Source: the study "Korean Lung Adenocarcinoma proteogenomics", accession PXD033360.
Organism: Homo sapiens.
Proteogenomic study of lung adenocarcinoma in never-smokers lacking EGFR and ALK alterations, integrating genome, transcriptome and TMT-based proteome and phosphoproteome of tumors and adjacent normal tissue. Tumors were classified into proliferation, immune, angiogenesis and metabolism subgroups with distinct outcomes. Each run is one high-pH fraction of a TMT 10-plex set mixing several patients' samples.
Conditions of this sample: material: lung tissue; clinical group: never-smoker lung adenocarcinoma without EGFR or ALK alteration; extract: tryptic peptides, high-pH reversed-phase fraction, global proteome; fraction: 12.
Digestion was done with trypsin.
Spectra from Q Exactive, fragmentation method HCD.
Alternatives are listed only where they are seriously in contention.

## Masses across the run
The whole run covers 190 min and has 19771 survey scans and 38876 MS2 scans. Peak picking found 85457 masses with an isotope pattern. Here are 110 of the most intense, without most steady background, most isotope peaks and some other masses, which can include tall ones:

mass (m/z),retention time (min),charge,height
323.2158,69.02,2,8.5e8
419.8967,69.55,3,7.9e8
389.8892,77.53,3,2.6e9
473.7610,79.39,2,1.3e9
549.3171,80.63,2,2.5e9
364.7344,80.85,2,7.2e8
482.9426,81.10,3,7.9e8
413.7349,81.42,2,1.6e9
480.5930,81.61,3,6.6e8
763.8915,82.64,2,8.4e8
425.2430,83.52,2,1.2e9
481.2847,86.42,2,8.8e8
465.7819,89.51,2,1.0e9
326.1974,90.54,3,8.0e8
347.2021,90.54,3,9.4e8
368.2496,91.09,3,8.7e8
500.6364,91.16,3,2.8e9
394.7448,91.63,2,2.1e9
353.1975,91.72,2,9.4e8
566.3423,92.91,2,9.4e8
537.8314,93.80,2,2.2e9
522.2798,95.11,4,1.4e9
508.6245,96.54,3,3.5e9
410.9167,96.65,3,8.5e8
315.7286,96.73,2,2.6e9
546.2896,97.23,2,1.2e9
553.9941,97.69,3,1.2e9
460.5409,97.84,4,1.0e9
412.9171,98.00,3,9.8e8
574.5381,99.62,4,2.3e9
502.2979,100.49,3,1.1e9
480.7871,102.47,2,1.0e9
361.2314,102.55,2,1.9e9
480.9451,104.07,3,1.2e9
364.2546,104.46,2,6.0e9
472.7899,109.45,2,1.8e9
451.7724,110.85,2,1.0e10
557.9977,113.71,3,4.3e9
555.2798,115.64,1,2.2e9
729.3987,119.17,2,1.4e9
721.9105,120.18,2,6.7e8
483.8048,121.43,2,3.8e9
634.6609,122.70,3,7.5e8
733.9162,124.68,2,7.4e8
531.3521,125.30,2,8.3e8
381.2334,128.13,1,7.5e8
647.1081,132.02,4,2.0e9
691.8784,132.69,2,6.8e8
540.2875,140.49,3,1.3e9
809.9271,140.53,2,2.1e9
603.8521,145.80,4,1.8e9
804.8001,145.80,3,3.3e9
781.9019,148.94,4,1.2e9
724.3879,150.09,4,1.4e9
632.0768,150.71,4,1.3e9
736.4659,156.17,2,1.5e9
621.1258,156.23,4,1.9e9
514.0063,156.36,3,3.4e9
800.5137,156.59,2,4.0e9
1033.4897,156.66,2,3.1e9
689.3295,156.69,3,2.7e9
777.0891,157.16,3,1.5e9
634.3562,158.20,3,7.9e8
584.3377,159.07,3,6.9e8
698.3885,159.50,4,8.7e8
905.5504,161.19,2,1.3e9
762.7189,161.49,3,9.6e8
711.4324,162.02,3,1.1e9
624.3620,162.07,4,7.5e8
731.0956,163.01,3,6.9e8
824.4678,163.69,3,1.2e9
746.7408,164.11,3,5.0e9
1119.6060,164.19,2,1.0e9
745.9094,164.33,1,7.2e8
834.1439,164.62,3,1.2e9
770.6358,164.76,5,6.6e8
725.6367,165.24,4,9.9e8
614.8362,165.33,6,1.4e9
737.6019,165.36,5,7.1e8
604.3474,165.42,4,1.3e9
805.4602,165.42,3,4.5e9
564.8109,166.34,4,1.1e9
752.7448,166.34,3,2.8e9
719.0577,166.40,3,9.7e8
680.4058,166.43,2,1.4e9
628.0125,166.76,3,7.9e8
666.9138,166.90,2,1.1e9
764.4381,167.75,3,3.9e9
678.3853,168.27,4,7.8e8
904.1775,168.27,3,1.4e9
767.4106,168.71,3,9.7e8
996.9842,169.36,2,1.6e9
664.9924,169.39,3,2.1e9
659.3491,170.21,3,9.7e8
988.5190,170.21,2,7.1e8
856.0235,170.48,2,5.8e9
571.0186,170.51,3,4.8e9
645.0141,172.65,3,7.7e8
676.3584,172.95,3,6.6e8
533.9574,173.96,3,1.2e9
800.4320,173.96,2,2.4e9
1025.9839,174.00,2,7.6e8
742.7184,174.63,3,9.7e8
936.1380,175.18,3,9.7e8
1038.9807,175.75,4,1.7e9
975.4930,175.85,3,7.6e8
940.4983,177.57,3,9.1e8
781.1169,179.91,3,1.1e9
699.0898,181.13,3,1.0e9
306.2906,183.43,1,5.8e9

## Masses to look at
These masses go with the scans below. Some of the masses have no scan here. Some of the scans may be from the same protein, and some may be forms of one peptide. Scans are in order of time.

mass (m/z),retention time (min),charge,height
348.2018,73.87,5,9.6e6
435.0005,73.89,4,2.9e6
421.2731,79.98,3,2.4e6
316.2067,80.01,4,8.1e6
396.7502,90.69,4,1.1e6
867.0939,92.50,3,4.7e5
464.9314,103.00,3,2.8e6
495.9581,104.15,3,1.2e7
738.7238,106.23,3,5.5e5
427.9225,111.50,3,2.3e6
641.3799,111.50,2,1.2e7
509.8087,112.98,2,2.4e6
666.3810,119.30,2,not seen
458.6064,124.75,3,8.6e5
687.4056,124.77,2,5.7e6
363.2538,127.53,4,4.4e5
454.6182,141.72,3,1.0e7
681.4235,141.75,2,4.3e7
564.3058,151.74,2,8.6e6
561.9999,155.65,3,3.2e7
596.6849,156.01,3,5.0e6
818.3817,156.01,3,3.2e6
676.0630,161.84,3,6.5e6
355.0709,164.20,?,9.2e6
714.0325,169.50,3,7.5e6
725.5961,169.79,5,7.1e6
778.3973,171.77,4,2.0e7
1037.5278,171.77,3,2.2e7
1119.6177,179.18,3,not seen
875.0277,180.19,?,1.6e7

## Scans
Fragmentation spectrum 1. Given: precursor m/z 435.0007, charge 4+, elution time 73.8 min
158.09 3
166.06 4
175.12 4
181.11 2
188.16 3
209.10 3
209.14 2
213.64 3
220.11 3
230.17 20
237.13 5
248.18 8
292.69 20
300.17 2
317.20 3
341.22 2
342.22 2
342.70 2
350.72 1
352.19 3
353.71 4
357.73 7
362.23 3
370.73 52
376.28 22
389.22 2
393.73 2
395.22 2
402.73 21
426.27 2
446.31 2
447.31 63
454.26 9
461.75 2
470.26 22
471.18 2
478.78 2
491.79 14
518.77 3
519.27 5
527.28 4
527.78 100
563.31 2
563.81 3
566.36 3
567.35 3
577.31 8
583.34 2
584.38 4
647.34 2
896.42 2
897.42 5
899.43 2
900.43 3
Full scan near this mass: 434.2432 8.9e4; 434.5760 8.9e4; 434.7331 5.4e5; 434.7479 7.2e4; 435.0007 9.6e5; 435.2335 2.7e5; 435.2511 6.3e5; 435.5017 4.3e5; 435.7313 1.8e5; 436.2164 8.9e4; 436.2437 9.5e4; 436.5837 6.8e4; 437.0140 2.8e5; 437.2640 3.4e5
Putative IDs:
1) [TMT6plex]-SHIRTDDVHAK[TMT6plex] - 0.99
Protein: ATP-dependent RNA helicase DDX1 (DDX1, Q92499)
Peak labels: 376.28 y1, 447.31 y2, 584.38 y3, 292.69 y3++, 342.22 y4++, 317.20 b1, 454.26 b2, 567.35 b3, 362.23 b4++, 470.26 b6++, 527.78 b7++, 352.19 b7+++, 577.31 b8++, 566.36 y3-H2O, 353.71 b4-NH3++, 461.75 b6-NH3++, 518.77 b7-H2O++, 519.27 b7-NH3++, 426.27 a2, 181.11 int(HA-CO), 209.10 int(HA), 209.14 int(VH-CO), 237.13 int(VH), 230.17 intact tag

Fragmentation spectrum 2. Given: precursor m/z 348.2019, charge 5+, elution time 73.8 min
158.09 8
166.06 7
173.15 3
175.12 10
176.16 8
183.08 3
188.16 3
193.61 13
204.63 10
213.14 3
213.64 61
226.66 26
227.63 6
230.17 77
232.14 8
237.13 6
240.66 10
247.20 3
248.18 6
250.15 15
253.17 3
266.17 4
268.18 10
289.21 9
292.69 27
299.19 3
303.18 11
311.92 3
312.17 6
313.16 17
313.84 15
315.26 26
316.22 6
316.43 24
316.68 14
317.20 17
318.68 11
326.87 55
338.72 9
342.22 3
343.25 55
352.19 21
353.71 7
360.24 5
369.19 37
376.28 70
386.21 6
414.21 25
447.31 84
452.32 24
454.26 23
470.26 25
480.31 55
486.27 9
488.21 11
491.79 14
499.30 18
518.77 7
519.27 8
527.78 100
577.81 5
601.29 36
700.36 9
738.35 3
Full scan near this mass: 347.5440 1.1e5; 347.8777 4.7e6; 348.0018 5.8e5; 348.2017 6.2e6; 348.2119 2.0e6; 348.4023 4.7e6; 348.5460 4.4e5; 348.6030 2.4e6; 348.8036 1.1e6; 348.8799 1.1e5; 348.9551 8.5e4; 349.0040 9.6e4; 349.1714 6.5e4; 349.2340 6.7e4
Same neutral mass as scan 1, at another charge and at about the same time. The peaks in common include that scan's b2, b6++, b7++, b7+++, y1, y2, y3++ and y4++.
Putative IDs:
1) [TMT6plex]-SHIRTDDVHAK[TMT6plex] - 0.99
Protein: ATP-dependent RNA helicase DDX1 (DDX1, Q92499)
Peak labels: 376.28 y1, 447.31 y2, 292.69 y3++, 342.22 y4++, 317.20 b1, 454.26 b2, 227.63 b2++, 470.26 b6++, 313.84 b6+++, 527.78 b7++, 352.19 b7+++, 353.71 b4-NH3++, 518.77 b7-H2O++, 289.21 a1, 486.27 int(IRTD), 488.21 int(RTDD), 230.17 intact tag, 519.27 b7-H2O++ isotope

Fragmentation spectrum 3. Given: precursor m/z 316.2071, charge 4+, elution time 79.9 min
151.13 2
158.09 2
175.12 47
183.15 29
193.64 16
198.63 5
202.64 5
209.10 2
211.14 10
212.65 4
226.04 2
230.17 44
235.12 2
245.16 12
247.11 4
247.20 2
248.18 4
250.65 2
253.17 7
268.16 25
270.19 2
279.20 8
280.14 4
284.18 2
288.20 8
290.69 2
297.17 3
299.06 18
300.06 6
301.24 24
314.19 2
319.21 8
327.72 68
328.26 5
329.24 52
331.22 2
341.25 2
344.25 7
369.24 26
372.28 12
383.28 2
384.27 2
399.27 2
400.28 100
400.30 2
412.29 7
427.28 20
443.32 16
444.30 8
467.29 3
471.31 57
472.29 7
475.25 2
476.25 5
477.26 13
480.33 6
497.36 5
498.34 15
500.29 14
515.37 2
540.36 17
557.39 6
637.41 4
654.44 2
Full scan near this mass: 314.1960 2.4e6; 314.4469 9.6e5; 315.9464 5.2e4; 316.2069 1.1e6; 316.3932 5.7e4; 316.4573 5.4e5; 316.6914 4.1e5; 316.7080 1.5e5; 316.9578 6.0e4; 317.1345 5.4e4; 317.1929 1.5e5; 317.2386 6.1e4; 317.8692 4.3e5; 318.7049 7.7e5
Putative IDs:
1) [TMT6plex]-VAAHPILRR - 0.99
Protein: Sorting nexin-6 (SNX6, Q9UNH7)
Peak labels: 175.12 y1, 331.22 y2, 444.30 y3, 557.39 y4, 279.20 y4++, 654.44 y5, 327.72 y5++, 198.63 y6++++, 467.29 y8++, 329.24 b1, 400.28 b2, 471.31 b3, 158.09 y1-NH3, 314.19 y2-NH3, 427.28 y3-NH3, 540.36 y4-NH3, 637.41 y5-NH3, 319.21 y5-NH3++, 301.24 a1, 372.28 a2, 443.32 a3, 183.15 int(PI-CO), 209.10 int(AH), 211.14 int(PI), 235.12 int(HP), 270.19 int(LR), 280.14 int(AAH), 383.28 int(ILR), 480.33 int(PILR), 230.17 intact tag

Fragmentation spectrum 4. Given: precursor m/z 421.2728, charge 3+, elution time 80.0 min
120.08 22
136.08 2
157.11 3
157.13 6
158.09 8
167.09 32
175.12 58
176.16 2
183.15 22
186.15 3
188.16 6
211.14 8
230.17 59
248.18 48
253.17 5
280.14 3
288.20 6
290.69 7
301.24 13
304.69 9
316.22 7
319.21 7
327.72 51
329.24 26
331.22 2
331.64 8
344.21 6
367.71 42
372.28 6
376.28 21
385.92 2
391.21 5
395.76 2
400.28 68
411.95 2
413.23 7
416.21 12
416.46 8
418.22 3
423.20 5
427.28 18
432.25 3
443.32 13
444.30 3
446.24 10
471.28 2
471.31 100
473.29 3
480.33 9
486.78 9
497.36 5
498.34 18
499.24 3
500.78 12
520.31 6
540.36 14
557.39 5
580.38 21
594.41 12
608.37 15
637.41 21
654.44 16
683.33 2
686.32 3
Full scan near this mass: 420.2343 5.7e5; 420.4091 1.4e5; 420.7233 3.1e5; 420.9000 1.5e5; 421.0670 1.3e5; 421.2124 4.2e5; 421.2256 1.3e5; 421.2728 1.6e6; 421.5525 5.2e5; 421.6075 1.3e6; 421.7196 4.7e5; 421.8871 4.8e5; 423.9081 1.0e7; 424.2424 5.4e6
Same neutral mass as scan 3, at another charge and at about the same time. The peaks in common include that scan's b2, b3, y1, y2, y3, y4, y5 and y5++.
Putative IDs:
1) [TMT6plex]-VAAHPILRR - 0.99
Protein: Sorting nexin-6 (SNX6, Q9UNH7)
Peak labels: 175.12 y1, 331.22 y2, 444.30 y3, 557.39 y4, 654.44 y5, 327.72 y5++, 329.24 b1, 400.28 b2, 471.31 b3, 608.37 b4, 304.69 b4++, 157.11 y1-H2O, 158.09 y1-NH3, 427.28 y3-NH3, 540.36 y4-NH3, 637.41 y5-NH3, 319.21 y5-NH3++, 344.21 b5-H2O++, 301.24 a1, 372.28 a2, 443.32 a3, 580.38 a4, 183.15 int(PI-CO), 211.14 int(PI), 280.14 int(AAH), 480.33 int(PILR), 230.17 intact tag

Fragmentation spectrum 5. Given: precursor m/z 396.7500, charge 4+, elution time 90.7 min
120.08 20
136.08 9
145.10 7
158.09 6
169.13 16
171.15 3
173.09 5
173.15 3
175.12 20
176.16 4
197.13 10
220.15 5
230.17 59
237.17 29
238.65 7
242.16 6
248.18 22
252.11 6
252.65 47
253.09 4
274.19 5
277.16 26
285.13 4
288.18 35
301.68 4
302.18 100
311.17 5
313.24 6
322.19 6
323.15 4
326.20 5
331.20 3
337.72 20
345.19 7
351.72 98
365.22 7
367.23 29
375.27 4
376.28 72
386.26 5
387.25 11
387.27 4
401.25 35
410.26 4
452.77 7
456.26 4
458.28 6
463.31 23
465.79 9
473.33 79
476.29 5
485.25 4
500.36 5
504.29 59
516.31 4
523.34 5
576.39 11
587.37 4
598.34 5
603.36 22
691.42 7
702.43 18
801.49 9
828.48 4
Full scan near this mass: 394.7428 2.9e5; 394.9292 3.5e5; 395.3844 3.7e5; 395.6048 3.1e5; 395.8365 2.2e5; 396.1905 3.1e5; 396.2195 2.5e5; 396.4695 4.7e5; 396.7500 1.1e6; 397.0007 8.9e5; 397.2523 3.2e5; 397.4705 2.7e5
Putative IDs:
1) [TMT6plex]-HHVVVPVNPK[TMT6plex] - 0.99
Protein: ATP-dependent RNA helicase DDX1 (DDX1, Q92499)
Peak labels: 376.28 y1, 473.33 y2, 237.17 y2++, 587.37 y3, 367.23 b1, 504.29 b2, 252.65 b2++, 603.36 b3, 302.18 b3++, 702.43 b4, 351.72 b4++, 801.49 b5, 401.25 b5++, 476.29 a2, 169.13 int(VP-CO), 197.13 int(VP), 311.17 int(PVN), 230.17 intact tag

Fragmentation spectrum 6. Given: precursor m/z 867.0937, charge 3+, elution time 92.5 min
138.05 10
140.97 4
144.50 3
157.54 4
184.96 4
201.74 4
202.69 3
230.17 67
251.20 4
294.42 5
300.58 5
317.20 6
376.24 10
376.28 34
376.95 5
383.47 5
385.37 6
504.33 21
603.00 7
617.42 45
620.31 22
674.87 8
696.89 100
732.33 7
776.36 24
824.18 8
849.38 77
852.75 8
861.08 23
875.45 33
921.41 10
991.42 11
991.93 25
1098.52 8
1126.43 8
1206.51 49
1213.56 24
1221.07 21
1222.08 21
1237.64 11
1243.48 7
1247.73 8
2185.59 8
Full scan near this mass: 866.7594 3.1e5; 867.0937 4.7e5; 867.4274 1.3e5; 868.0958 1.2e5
Putative IDs:
1) [TMT6plex]-SSSEGGDAGNDTRNTTSDLQK[TMT6plex] as its M+1 isotope - 0.90
Protein: Hepatoma-derived growth factor-related protein 3 (HDGFL3, Q9Y3E1)
Peak labels: 376.28 y1, 504.33 y2, 617.42 y3, 696.89 y10++, 875.45 y14++, 317.20 b1, 620.31 b4, 849.38 b7, 1206.51 b11, 732.33 b13++, 991.42 b18++, 376.24 a2, 861.08 precursor-NH3+++, 230.17 intact tag, 991.93 b18++ isotope

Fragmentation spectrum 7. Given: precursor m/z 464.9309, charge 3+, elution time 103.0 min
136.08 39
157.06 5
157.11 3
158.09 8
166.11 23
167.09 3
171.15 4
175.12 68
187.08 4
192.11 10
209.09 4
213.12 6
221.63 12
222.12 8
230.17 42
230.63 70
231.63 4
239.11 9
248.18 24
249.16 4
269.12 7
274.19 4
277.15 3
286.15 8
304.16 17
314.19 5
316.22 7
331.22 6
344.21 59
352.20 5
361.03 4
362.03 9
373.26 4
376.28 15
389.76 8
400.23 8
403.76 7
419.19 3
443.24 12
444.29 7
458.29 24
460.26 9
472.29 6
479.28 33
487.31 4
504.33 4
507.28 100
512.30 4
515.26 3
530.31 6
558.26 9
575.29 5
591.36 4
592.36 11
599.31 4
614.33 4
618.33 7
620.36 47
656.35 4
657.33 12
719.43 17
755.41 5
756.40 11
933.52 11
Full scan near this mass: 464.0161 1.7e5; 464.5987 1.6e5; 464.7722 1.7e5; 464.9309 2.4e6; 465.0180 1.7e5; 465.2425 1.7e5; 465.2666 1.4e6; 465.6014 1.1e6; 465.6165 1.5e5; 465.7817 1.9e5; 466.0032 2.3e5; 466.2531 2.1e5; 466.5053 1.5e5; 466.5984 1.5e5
Putative IDs:
1) [TMT6plex]-NYIVVDERR - 0.99
Protein: Unconventional myosin-XVIIIa (MYO18A, Q92614)
Peak labels: 175.12 y1, 331.22 y2, 166.11 y2++, 460.26 y3, 230.63 y3++, 575.29 y4, 344.21 b1, 507.28 b2, 620.36 b3, 719.43 b4, 933.52 b6, 157.11 y1-H2O, 158.09 y1-NH3, 314.19 y2-NH3, 443.24 y3-NH3, 221.63 y3-H2O++, 222.12 y3-NH3++, 558.26 y4-NH3, 656.35 y5-H2O, 657.33 y5-NH3, 755.41 y6-H2O, 756.40 y6-NH3, 316.22 a1, 479.28 a2, 592.36 a3, 249.16 int(YI-CO), 277.15 int(YI), 286.15 int(ER), 136.08 Y immonium, 230.17 intact tag

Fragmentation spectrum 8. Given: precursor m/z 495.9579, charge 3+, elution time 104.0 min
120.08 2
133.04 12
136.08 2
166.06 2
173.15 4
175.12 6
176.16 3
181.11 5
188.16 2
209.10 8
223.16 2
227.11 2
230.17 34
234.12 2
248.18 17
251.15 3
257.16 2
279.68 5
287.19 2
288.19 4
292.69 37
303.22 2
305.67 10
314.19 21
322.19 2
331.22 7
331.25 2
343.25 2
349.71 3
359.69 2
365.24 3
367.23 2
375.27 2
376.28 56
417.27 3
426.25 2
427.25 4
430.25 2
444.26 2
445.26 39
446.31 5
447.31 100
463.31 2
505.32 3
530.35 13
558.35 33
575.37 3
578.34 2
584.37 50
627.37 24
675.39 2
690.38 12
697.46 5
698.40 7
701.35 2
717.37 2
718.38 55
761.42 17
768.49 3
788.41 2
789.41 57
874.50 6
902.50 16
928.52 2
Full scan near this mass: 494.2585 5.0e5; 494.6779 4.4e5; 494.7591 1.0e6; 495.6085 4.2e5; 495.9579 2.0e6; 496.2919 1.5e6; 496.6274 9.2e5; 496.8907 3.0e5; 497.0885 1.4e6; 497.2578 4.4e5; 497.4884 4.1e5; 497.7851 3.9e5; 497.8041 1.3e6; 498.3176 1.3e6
Putative IDs:
1) [TMT6plex]-TNLC[Carbamidomethyl]AIHAK[TMT6plex] - 0.99
Protein: Histone H3.1 (H3C1, P68431) (or a close relative)
Peak labels: 376.28 y1, 447.31 y2, 584.37 y3, 292.69 y3++, 697.46 y4, 768.49 y5, 928.52 y6, 578.34 y8++, 331.22 b1, 445.26 b2, 558.35 b3, 718.38 b4, 789.41 b5, 902.50 b6, 427.25 b2-H2O, 701.35 b4-NH3, 303.22 a1, 417.27 a2, 530.35 a3, 690.38 a4, 761.42 a5, 874.50 a6, 181.11 int(HA-CO), 209.10 int(HA), 223.16 int(IH-CO), 251.15 int(IH), 322.19 int(AIH), 133.04 C(cam) immonium, 230.17 intact tag

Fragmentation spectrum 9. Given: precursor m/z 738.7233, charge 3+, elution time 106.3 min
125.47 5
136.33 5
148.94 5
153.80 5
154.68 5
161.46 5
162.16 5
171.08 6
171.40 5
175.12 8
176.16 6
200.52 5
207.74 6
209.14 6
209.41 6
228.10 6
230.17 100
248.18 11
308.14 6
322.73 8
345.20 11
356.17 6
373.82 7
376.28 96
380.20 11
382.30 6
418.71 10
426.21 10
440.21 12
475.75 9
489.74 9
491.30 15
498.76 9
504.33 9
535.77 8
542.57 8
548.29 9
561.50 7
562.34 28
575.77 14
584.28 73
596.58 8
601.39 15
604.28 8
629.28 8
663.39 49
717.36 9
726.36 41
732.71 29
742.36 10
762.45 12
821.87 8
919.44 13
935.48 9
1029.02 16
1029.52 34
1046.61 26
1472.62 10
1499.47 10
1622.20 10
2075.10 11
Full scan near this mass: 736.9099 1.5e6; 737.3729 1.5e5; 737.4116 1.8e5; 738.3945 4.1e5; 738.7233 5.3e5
Putative IDs:
1) [TMT6plex]-DEERHVGDLGNVTADK[TMT6plex] as its M+1 isotope - 0.99
Protein: Superoxide dismutase [Cu-Zn] (SOD1, P00441)
Peak labels: 376.28 y1, 491.30 y2, 562.34 y3, 663.39 y4, 762.45 y5, 1046.61 y8, 345.20 b1, 380.20 b4++, 584.28 b8++, 726.36 b11++, 919.44 b15++, 742.36 b4-NH3, 440.21 b5-NH3++, 489.74 b6-NH3++, 575.77 b8-NH3++, 717.36 b11-H2O++, 732.71 precursor-NH3+++, 230.17 intact tag

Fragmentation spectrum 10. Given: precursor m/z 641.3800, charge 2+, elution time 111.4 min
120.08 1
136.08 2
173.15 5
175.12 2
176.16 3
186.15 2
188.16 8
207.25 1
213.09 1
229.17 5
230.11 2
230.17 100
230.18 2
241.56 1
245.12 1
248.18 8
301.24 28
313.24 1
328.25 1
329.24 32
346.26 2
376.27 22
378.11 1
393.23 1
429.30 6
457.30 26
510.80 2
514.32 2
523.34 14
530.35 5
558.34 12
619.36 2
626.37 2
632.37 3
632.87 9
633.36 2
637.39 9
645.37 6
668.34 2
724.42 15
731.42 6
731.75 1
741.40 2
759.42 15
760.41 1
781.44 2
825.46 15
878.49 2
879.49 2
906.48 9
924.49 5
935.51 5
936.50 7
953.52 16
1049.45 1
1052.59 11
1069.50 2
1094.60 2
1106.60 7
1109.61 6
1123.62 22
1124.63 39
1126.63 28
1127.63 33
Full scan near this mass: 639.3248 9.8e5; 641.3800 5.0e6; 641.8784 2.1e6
Putative IDs:
1) [TMT6plex]-VQTSNFK[TMT6plex] - 0.99
Protein: Utrophin (UTRN, P46939)
Peak labels: 376.27 y1, 523.34 y2, 637.39 y3, 724.42 y4, 825.46 y5, 953.52 y6, 329.24 b1, 457.30 b2, 558.34 b3, 645.37 b4, 759.42 b5, 906.48 b6, 935.51 y6-H2O, 936.50 y6-NH3, 741.40 b5-H2O, 301.24 a1, 429.30 a2, 530.35 a3, 731.42 a5, 878.49 a6, 632.37 precursor-H2O++, 632.87 precursor-NH3++, 230.11 int(QT), 120.08 F immonium, 230.17 intact tag, 879.49 a6 isotope

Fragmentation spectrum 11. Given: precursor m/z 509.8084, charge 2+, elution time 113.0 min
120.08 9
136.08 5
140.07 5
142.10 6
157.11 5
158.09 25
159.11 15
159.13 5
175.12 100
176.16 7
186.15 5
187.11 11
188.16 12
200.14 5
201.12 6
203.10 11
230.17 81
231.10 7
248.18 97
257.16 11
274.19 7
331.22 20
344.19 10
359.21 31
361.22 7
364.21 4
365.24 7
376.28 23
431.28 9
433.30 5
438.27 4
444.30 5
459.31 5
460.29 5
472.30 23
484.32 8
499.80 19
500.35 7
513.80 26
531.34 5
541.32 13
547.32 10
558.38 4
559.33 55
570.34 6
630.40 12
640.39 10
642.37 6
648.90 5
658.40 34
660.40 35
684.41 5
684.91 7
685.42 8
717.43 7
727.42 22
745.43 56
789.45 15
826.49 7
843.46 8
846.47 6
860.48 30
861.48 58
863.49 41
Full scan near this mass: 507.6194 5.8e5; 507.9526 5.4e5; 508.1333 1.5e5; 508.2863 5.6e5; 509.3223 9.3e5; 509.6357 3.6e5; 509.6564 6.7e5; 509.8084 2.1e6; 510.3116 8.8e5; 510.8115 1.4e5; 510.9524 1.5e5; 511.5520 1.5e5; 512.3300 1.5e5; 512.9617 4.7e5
Putative IDs:
1) [TMT6plex]-ELSVSVR - 0.99
Protein: Utrophin (UTRN, P46939)
Peak labels: 175.12 y1, 274.19 y2, 361.22 y3, 460.29 y4, 547.32 y5, 660.40 y6, 359.21 b1, 472.30 b2, 559.33 b3, 658.40 b4, 745.43 b5, 157.11 y1-H2O, 158.09 y1-NH3, 257.16 y2-NH3, 344.19 y3-NH3, 541.32 b3-H2O, 640.39 b4-H2O, 727.42 b5-H2O, 826.49 b6-H2O, 331.22 a1, 444.30 a2, 531.34 a3, 630.40 a4, 717.43 a5, 159.11 int(SV-CO), 187.11 int(SV), 201.12 int(LS), 230.17 intact tag

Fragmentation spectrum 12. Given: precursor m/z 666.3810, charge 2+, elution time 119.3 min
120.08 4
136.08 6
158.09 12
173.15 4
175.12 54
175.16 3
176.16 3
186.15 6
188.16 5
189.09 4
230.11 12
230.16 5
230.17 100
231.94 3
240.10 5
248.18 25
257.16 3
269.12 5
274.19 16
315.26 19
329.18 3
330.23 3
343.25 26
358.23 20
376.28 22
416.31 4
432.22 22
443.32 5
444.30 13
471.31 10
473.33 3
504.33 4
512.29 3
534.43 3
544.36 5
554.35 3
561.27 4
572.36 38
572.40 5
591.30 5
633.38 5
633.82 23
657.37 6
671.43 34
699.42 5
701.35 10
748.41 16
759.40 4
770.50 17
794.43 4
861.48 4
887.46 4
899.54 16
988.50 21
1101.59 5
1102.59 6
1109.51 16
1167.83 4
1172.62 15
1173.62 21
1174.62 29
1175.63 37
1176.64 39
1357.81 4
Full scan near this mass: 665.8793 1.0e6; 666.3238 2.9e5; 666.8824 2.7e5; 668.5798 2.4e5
Putative IDs:
1) [TMT6plex]-LTQVVEQER as its M+1 isotope - 0.99
Protein: Soluble scavenger receptor cysteine-rich domain-containing protein SSC5D (SSC5D, A1L4H1)
Peak labels: 175.12 y1, 432.22 y3, 561.27 y4, 759.40 y6, 887.46 y7, 988.50 y8, 343.25 b1, 444.30 b2, 572.36 b3, 671.43 b4, 770.50 b5, 899.54 b6, 158.09 y1-NH3, 554.35 b3-H2O, 315.26 a1, 416.31 a2, 544.36 a3, 657.37 precursor-NH3++, 329.18 int(TQV), 230.17 intact tag

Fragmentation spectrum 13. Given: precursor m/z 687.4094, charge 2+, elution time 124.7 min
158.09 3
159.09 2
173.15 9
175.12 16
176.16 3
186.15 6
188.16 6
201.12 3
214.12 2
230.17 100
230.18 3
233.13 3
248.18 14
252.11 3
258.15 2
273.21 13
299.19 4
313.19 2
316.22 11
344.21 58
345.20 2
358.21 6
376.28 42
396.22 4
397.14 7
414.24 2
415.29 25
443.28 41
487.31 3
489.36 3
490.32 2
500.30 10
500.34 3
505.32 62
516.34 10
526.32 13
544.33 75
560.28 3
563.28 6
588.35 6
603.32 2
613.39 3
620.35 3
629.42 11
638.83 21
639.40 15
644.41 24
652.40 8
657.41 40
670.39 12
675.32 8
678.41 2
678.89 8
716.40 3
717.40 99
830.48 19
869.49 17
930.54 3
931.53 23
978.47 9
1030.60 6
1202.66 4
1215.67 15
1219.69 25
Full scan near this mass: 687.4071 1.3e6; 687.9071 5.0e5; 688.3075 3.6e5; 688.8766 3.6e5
Putative IDs:
1) [TMT6plex]-NVTLPDEK[TMT6plex] - 0.90
Protein: ATP-dependent RNA helicase DDX1 (DDX1, Q92499)
Peak labels: 376.28 y1, 505.32 y2, 620.35 y3, 717.40 y4, 830.48 y5, 931.53 y6, 1030.60 y7, 344.21 b1, 443.28 b2, 544.33 b3, 657.41 b4, 869.49 b6, 487.31 y2-H2O, 603.32 y3-NH3, 526.32 b3-H2O, 639.40 b4-H2O, 316.22 a1, 415.29 a2, 516.34 a3, 629.42 a4, 678.41 precursor-H2O++, 678.89 precursor-NH3++, 201.12 int(VT), 230.17 intact tag

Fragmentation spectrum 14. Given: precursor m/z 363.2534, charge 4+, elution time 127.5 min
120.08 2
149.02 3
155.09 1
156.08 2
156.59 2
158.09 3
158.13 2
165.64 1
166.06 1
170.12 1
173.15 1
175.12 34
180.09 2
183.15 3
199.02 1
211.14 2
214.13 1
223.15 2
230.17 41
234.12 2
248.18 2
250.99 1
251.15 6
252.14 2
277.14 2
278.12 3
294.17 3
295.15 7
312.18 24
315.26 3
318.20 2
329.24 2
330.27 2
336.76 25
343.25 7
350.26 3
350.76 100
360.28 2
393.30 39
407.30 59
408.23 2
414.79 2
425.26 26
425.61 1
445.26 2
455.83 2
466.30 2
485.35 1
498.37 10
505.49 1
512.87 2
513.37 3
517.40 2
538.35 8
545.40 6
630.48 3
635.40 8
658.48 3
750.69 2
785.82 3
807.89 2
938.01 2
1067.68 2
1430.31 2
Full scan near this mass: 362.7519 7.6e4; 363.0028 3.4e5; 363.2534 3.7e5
Putative IDs:
1) [TMT6plex]-LK[TMT6plex]IPLIHR as its M+2 isotope - 0.99
Protein: Lysosomal acid glucosylceramidase (GBA1, P04062)
Peak labels: 175.12 y1, 312.18 y2, 156.59 y2++, 425.26 y3, 538.35 y4, 635.40 y5, 318.20 y5++, 343.25 b1, 350.76 b2++, 407.30 b3++, 455.83 b4++, 158.09 y1-NH3, 294.17 y2-H2O, 295.15 y2-NH3, 408.23 y3-NH3, 315.26 a1, 183.15 int(IP-CO), 211.14 int(IP), 223.15 int(IH-CO), 251.15 int(IH), 230.17 intact tag

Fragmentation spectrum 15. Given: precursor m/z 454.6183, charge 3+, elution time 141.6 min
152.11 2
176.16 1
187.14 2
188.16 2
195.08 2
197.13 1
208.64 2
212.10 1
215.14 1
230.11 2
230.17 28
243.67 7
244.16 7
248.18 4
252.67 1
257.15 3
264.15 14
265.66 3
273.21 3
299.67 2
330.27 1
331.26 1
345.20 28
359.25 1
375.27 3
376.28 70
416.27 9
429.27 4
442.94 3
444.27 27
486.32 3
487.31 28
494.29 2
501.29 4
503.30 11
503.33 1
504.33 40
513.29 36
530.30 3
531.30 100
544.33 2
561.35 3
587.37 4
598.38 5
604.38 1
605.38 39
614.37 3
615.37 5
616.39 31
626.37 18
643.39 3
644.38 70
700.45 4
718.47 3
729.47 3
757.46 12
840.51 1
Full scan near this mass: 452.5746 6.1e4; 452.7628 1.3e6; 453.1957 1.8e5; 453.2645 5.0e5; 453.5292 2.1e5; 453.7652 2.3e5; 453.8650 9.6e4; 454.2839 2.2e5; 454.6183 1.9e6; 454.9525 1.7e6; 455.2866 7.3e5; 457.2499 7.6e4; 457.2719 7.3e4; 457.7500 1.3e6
Putative IDs:
1) [TMT6plex]-DVSLLTQK[TMT6plex] - 0.99
Protein: Carboxymethylenebutenolidase homolog (CMBL, Q96DG6)
Peak labels: 376.28 y1, 504.33 y2, 252.67 y2++, 605.38 y3, 718.47 y4, 345.20 b1, 444.27 b2, 531.30 b3, 644.38 b4, 757.46 b5, 359.25 y1-NH3, 486.32 y2-H2O, 487.31 y2-NH3, 244.16 y2-NH3++, 587.37 y3-H2O, 700.45 y4-H2O, 513.29 b3-H2O, 626.37 b4-H2O, 840.51 b6-H2O, 503.30 a3, 616.39 a4, 729.47 a5, 187.14 int(LT-CO), 197.13 int(LT-H2O), 212.10 int(TQ-H2O), 215.14 int(LT), 230.11 int(TQ), 230.17 intact tag

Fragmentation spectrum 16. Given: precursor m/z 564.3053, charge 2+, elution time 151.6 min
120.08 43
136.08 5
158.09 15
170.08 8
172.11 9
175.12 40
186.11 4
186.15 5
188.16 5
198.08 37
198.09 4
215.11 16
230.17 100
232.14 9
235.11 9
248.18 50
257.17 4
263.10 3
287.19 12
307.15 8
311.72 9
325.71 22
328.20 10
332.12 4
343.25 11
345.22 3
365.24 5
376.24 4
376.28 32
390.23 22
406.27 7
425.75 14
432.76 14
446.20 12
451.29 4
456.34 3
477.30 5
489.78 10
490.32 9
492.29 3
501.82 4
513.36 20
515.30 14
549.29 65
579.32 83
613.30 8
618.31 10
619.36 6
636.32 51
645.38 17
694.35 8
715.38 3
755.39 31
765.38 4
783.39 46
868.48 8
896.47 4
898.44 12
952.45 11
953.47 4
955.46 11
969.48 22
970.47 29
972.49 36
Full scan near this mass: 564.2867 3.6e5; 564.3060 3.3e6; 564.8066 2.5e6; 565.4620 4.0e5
Putative IDs:
1) [TMT6plex]-GFDSFLGR - 0.99
Protein: Utrophin (UTRN, P46939)
Peak labels: 175.12 y1, 232.14 y2, 345.22 y3, 492.29 y4, 579.32 y5, 694.35 y6, 287.19 b1, 549.29 b3, 636.32 b4, 783.39 b5, 896.47 b6, 158.09 y1-NH3, 215.11 y2-NH3, 328.20 y3-NH3, 618.31 b4-H2O, 765.38 b5-H2O, 406.27 a2, 755.39 a5, 868.48 a6, 120.08 F immonium, 230.17 intact tag

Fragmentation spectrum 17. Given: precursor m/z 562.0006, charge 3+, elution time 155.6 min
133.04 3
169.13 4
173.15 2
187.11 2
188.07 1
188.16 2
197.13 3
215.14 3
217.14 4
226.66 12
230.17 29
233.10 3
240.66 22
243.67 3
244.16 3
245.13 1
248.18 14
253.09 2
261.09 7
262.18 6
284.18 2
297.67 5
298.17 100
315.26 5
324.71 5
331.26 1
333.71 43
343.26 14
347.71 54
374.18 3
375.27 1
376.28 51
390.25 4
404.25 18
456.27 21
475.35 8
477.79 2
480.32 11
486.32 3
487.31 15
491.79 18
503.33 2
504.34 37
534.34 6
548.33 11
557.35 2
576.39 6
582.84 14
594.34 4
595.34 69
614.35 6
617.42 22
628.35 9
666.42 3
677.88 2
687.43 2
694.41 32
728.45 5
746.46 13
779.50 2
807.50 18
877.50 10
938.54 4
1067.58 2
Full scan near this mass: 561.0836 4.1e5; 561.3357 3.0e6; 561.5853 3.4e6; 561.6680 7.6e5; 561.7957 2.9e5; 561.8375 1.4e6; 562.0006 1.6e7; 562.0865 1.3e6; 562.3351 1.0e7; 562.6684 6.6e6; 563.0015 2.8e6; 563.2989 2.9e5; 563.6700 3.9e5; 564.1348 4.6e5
Putative IDs:
1) [TMT6plex]-LHDVLMELQK[TMT6plex] - 0.99
Protein: Utrophin (UTRN, P46939)
Peak labels: 376.28 y1, 504.34 y2, 617.42 y3, 746.46 y4, 877.50 y5, 343.26 b1, 480.32 b2, 240.66 b2++, 595.34 b3, 298.17 b3++, 694.41 b4, 347.71 b4++, 807.50 b5, 404.25 b5++, 938.54 b6, 1067.58 b7, 486.32 y2-H2O, 487.31 y2-NH3, 244.16 y2-NH3++, 728.45 y4-H2O, 594.34 y8-NH3++, 315.26 a1, 666.42 a4, 779.50 a5, 217.14 int(LM-CO), 233.10 int(ME-CO), 245.13 int(LM), 253.09 int(HD), 261.09 int(ME), 374.18 int(LME), 230.17 intact tag

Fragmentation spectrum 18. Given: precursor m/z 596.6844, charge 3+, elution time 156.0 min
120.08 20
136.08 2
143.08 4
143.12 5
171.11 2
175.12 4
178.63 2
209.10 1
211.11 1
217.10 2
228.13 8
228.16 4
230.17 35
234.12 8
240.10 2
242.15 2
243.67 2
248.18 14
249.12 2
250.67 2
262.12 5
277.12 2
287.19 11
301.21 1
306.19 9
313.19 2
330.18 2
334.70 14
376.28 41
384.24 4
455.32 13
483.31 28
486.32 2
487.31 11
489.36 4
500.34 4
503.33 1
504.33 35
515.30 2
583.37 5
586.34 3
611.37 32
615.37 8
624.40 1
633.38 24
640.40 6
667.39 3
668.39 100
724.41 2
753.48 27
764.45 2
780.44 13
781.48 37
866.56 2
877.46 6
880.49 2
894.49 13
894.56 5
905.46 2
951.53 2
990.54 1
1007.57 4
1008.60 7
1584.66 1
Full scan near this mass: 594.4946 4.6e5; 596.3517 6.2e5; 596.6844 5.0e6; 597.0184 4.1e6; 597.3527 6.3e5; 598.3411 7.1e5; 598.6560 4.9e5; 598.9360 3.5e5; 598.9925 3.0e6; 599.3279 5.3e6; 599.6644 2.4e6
Putative IDs:
1) [TMT6plex]-GPVQGIINFEQK[TMT6plex] - 0.99
Protein: Superoxide dismutase [Cu-Zn] (SOD1, P00441)
Peak labels: 376.28 y1, 504.33 y2, 633.38 y3, 780.44 y4, 894.49 y5, 1007.57 y6, 287.19 b1, 384.24 b2, 483.31 b3, 611.37 b4, 668.39 b5, 781.48 b6, 894.56 b7, 1008.60 b8, 486.32 y2-H2O, 487.31 y2-NH3, 615.37 y3-H2O, 877.46 y5-NH3, 990.54 y6-NH3, 764.45 b6-NH3, 455.32 a3, 583.37 a4, 640.40 a5, 753.48 a6, 866.56 a7, 143.12 int(GI-CO), 171.11 int(GI), 228.13 int(VQ), 234.12 int(NF-CO), 249.12 int(FE-CO), 262.12 int(NF), 277.12 int(FE), 120.08 F immonium, 230.17 intact tag

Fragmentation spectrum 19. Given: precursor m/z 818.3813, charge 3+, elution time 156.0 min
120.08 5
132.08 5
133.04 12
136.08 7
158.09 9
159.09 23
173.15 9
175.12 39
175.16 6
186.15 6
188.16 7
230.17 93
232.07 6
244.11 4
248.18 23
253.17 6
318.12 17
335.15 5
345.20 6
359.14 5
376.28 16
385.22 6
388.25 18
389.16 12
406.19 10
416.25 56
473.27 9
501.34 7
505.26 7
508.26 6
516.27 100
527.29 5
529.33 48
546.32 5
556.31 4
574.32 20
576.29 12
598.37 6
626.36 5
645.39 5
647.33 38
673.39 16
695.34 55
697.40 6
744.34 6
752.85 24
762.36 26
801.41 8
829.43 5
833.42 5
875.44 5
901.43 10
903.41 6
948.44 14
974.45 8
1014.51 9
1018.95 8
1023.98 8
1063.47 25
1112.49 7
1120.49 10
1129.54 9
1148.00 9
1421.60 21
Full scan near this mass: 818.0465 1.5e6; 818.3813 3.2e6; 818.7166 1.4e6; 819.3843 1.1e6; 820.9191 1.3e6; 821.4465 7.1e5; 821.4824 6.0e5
Putative IDs:
1) [TMT6plex]-WGTVC[Carbamidomethyl]DDGWDLRDAAVAC[Carbamidomethyl]R as its M+1 isotope - 0.99
Protein: Soluble scavenger receptor cysteine-rich domain-containing protein SSC5D (SSC5D, A1L4H1)
Peak labels: 175.12 y1, 335.15 y2, 406.19 y3, 505.26 y4, 576.29 y5, 647.33 y6, 762.36 y7, 516.27 y9++, 695.34 y12++, 752.85 y13++, 1018.95 y18++, 416.25 b1, 473.27 b2, 574.32 b3, 673.39 b4, 833.42 b5, 948.44 b6, 1063.47 b7, 1120.49 b8, 1421.60 b10, 903.41 b13++, 974.45 b15++, 1023.98 b16++, 158.09 y1-NH3, 318.12 y2-NH3, 389.16 y3-NH3, 744.34 y7-H2O, 901.43 y8-NH3, 1014.51 y9-NH3, 1129.54 y10-NH3, 556.31 b3-H2O, 388.25 a1, 546.32 a3, 645.39 a4, 232.07 int(AC[Carbamidomethyl]), 244.11 int(GW), 359.14 int(DGW), 385.22 int(DLR), 133.04 C(cam) immonium, 159.09 W immonium, 230.17 intact tag

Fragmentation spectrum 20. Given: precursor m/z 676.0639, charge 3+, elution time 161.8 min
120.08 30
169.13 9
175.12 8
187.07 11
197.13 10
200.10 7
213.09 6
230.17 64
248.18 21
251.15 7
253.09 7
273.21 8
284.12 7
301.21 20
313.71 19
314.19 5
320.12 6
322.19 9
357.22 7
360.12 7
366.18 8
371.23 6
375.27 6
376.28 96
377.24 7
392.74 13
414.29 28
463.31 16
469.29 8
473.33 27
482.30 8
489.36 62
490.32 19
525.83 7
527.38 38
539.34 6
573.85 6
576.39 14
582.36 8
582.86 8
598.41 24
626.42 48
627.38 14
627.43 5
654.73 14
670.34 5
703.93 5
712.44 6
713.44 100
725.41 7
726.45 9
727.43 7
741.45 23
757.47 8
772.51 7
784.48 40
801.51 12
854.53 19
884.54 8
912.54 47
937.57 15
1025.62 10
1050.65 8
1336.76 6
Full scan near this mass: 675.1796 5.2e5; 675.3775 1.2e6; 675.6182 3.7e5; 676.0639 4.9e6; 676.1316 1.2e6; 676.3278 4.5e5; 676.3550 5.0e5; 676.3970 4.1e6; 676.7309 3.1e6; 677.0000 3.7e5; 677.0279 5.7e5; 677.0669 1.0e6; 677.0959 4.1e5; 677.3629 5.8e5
Putative IDs:
1) [TMT6plex]-ALLADAQLM[Oxidation]LDHLK[TMT6plex] - 0.99
Protein: Unconventional myosin-XVIIIa (MYO18A, Q92614)
Peak labels: 376.28 y1, 489.36 y2, 626.42 y3, 313.71 y3++, 741.45 y4, 371.23 y4++, 854.53 y5, 301.21 b1, 414.29 b2, 527.38 b3, 598.41 b4, 713.44 b5, 784.48 b6, 912.54 b7, 1025.62 b8, 937.57 y6-CH4SO, 1050.65 y7-CH4SO, 1336.76 b11-CH4SO, 273.21 a1, 884.54 a7, 654.73 precursor-CH4SO+++, 187.07 int(AD), 200.10 int(AQ), 251.15 int(HL), 253.09 int(DH), 366.18 int(LDH), 230.17 intact tag

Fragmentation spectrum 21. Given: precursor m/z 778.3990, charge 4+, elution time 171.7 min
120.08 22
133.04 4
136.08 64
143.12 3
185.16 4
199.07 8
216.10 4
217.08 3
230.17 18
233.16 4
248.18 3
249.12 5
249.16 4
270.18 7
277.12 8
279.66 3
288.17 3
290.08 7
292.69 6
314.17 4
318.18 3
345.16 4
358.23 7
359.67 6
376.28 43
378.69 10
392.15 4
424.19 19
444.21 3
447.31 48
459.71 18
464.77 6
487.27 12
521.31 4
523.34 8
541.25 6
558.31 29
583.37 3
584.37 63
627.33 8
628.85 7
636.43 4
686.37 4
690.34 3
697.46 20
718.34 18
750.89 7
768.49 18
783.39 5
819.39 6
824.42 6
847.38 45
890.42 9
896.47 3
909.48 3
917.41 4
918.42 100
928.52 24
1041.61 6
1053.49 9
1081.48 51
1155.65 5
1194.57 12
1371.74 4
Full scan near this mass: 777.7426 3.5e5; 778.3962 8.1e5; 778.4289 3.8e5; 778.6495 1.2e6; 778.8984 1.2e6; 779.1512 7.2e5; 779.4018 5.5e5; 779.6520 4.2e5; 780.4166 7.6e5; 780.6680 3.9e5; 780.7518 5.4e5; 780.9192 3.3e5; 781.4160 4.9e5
Against scan 8, the neutral mass is about 1624.72 Da heavier. The peaks in common include that scan's y1, y2, y3, y3++, y4, y5 and y6.
Putative IDs:
1) [TMT6plex]-QEAC[Carbamidomethyl]EAYLVGLFEDTNLC[Carbamidomethyl]AIHAK[TMT6plex] - 0.99
Protein: Histone H3.1 (H3C1, P68431)
Peak labels: 376.28 y1, 447.31 y2, 584.37 y3, 292.69 y3++, 697.46 y4, 768.49 y5, 928.52 y6, 464.77 y6++, 1041.61 y7, 521.31 y7++, 1155.65 y8, 628.85 y9++, 686.37 y10++, 750.89 y11++, 824.42 y12++, 909.48 y14++, 358.23 b1, 487.27 b2, 558.31 b3, 718.34 b4, 847.38 b5, 918.42 b6, 1081.48 b7, 1194.57 b8, 690.34 a4, 819.39 a5, 890.42 a6, 1053.49 a7, 199.07 int(DT-H2O), 216.10 int(TN), 217.08 int(DT), 249.12 int(FE-CO), 270.18 int(LVG), 277.12 int(FE), 290.08 int(C[Carbamidomethyl]E), 318.18 int(GLF), 345.16 int(LC[Carbamidomethyl]A), 392.15 int(FED), 444.21 int(DTNL), 120.08 F immonium, 133.04 C(cam) immonium, 136.08 Y immonium, 230.17 intact tag

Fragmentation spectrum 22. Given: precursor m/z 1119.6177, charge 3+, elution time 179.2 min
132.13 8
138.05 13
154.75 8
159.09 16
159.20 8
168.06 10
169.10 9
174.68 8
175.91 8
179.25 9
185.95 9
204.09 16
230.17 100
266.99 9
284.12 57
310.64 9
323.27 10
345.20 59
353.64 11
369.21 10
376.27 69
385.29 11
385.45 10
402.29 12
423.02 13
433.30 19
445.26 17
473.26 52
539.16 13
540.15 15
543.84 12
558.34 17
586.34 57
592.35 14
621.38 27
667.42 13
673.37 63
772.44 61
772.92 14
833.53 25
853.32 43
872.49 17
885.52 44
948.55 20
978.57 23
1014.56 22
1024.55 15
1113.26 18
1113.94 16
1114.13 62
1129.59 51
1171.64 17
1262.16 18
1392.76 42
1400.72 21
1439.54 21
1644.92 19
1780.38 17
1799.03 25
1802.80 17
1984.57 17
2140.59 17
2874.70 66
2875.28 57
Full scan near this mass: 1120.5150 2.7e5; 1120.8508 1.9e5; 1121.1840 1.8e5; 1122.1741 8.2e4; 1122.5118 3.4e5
Putative IDs:
1) [TMT6plex]-DQLSVLEN[Deamidated]GVDIVVGTPGRLDDLVSTGK[TMT6plex] as its M+1 isotope - 0.90
Protein: ATP-dependent RNA helicase DDX1 (DDX1, Q92499)
Peak labels: 376.27 y1, 433.30 y2, 621.38 y4, 833.53 y6, 948.55 y7, 1644.92 y14, 872.49 y15++, 978.57 y17++, 1114.13 y20++, 1171.64 y21++, 345.20 b1, 473.26 b2, 586.34 b3, 673.37 b4, 772.44 b5, 885.52 b6, 1014.56 b7, 1129.59 b8, 1400.72 b11, 1262.16 b22++, 445.26 a2, 558.34 a3, 230.17 intact tag

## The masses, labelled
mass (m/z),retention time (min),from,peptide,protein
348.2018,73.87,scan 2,[TMT6plex]-SHIRTDDVHAK[TMT6plex],DDX1
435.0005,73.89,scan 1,[TMT6plex]-SHIRTDDVHAK[TMT6plex],DDX1
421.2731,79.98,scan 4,[TMT6plex]-VAAHPILRR,SNX6
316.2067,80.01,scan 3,[TMT6plex]-VAAHPILRR,SNX6
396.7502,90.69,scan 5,[TMT6plex]-HHVVVPVNPK[TMT6plex],DDX1
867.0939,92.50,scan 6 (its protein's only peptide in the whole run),[TMT6plex]-SSSEGGDAGNDTRNTTSDLQK[TMT6plex] as its M+1 isotope,HDGFL3 (rests on one peptide)
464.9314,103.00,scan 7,[TMT6plex]-NYIVVDERR,MYO18A
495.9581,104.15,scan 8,[TMT6plex]-TNLC[Carbamidomethyl]AIHAK[TMT6plex],H3C1 (or a close relative)
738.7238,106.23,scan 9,[TMT6plex]-DEERHVGDLGNVTADK[TMT6plex] as its M+1 isotope,SOD1
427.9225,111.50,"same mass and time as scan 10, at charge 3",[TMT6plex]-VQTSNFK[TMT6plex],UTRN
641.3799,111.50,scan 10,[TMT6plex]-VQTSNFK[TMT6plex],UTRN
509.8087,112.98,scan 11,[TMT6plex]-ELSVSVR,UTRN
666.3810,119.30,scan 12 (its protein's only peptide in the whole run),[TMT6plex]-LTQVVEQER as its M+1 isotope,SSC5D (rests on one peptide)
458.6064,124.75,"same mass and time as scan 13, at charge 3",[TMT6plex]-NVTLPDEK[TMT6plex],DDX1
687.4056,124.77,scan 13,[TMT6plex]-NVTLPDEK[TMT6plex],DDX1
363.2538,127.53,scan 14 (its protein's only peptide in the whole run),[TMT6plex]-LK[TMT6plex]IPLIHR as its M+2 isotope,GBA1 (rests on one peptide)
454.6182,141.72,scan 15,[TMT6plex]-DVSLLTQK[TMT6plex],CMBL
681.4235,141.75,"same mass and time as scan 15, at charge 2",[TMT6plex]-DVSLLTQK[TMT6plex],CMBL
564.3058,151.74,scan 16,[TMT6plex]-GFDSFLGR,UTRN
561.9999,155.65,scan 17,[TMT6plex]-LHDVLMELQK[TMT6plex],UTRN
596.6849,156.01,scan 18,[TMT6plex]-GPVQGIINFEQK[TMT6plex],SOD1
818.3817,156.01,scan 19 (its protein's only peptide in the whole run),[TMT6plex]-WGTVC[Carbamidomethyl]DDGWDLRDAAVAC[Carbamidomethyl]R as its M+1 isotope,SSC5D (rests on one peptide)
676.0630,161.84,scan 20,[TMT6plex]-ALLADAQLM[Oxidation]LDHLK[TMT6plex],MYO18A
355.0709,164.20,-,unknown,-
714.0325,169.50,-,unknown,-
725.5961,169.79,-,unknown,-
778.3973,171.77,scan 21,[TMT6plex]-QEAC[Carbamidomethyl]EAYLVGLFEDTNLC[Carbamidomethyl]AIHAK[TMT6plex],H3C1
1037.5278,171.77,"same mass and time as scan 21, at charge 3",[TMT6plex]-QEAC[Carbamidomethyl]EAYLVGLFEDTNLC[Carbamidomethyl]AIHAK[TMT6plex],H3C1
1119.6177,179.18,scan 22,[TMT6plex]-DQLSVLEN[Deamidated]GVDIVVGTPGRLDDLVSTGK[TMT6plex] as its M+1 isotope,DDX1
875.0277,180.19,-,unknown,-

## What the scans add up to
- Scans 1, 2, 5, 13 and 22: 4 peptides of ATP-dependent RNA helicase DDX1 (DDX1, Q92499). These scans cover residues 331-358, 442-451, 462-472 and 589-596 of its 740 residues.
- Scans 7 and 20: 2 peptides of Unconventional myosin-XVIIIa (MYO18A, Q92614). These scans cover residues 1139-1147 and 1663-1676 of its 2054 residues.
- Scans 8 and 21: 2 peptides of Histone H3.1 (H3C1, P68431). These scans cover residues 94-116 of its 136 residues. 1 of the peptides could also come from a close relative.
- Scans 9 and 18: 2 peptides of Superoxide dismutase [Cu-Zn] (SOD1, P00441). These scans cover residues 13-24 and 77-92 of its 154 residues.
- Scans 10, 11, 16 and 17: 4 peptides of Utrophin (UTRN, P46939). These scans cover residues 415-424, 555-561, 565-571 and 878-885 of its 3433 residues.
- Scans 12 and 19: 2 peptides of Soluble scavenger receptor cysteine-rich domain-containing protein SSC5D (SSC5D, A1L4H1). These scans cover residues 41-59 and 1507-1515 of its 1573 residues.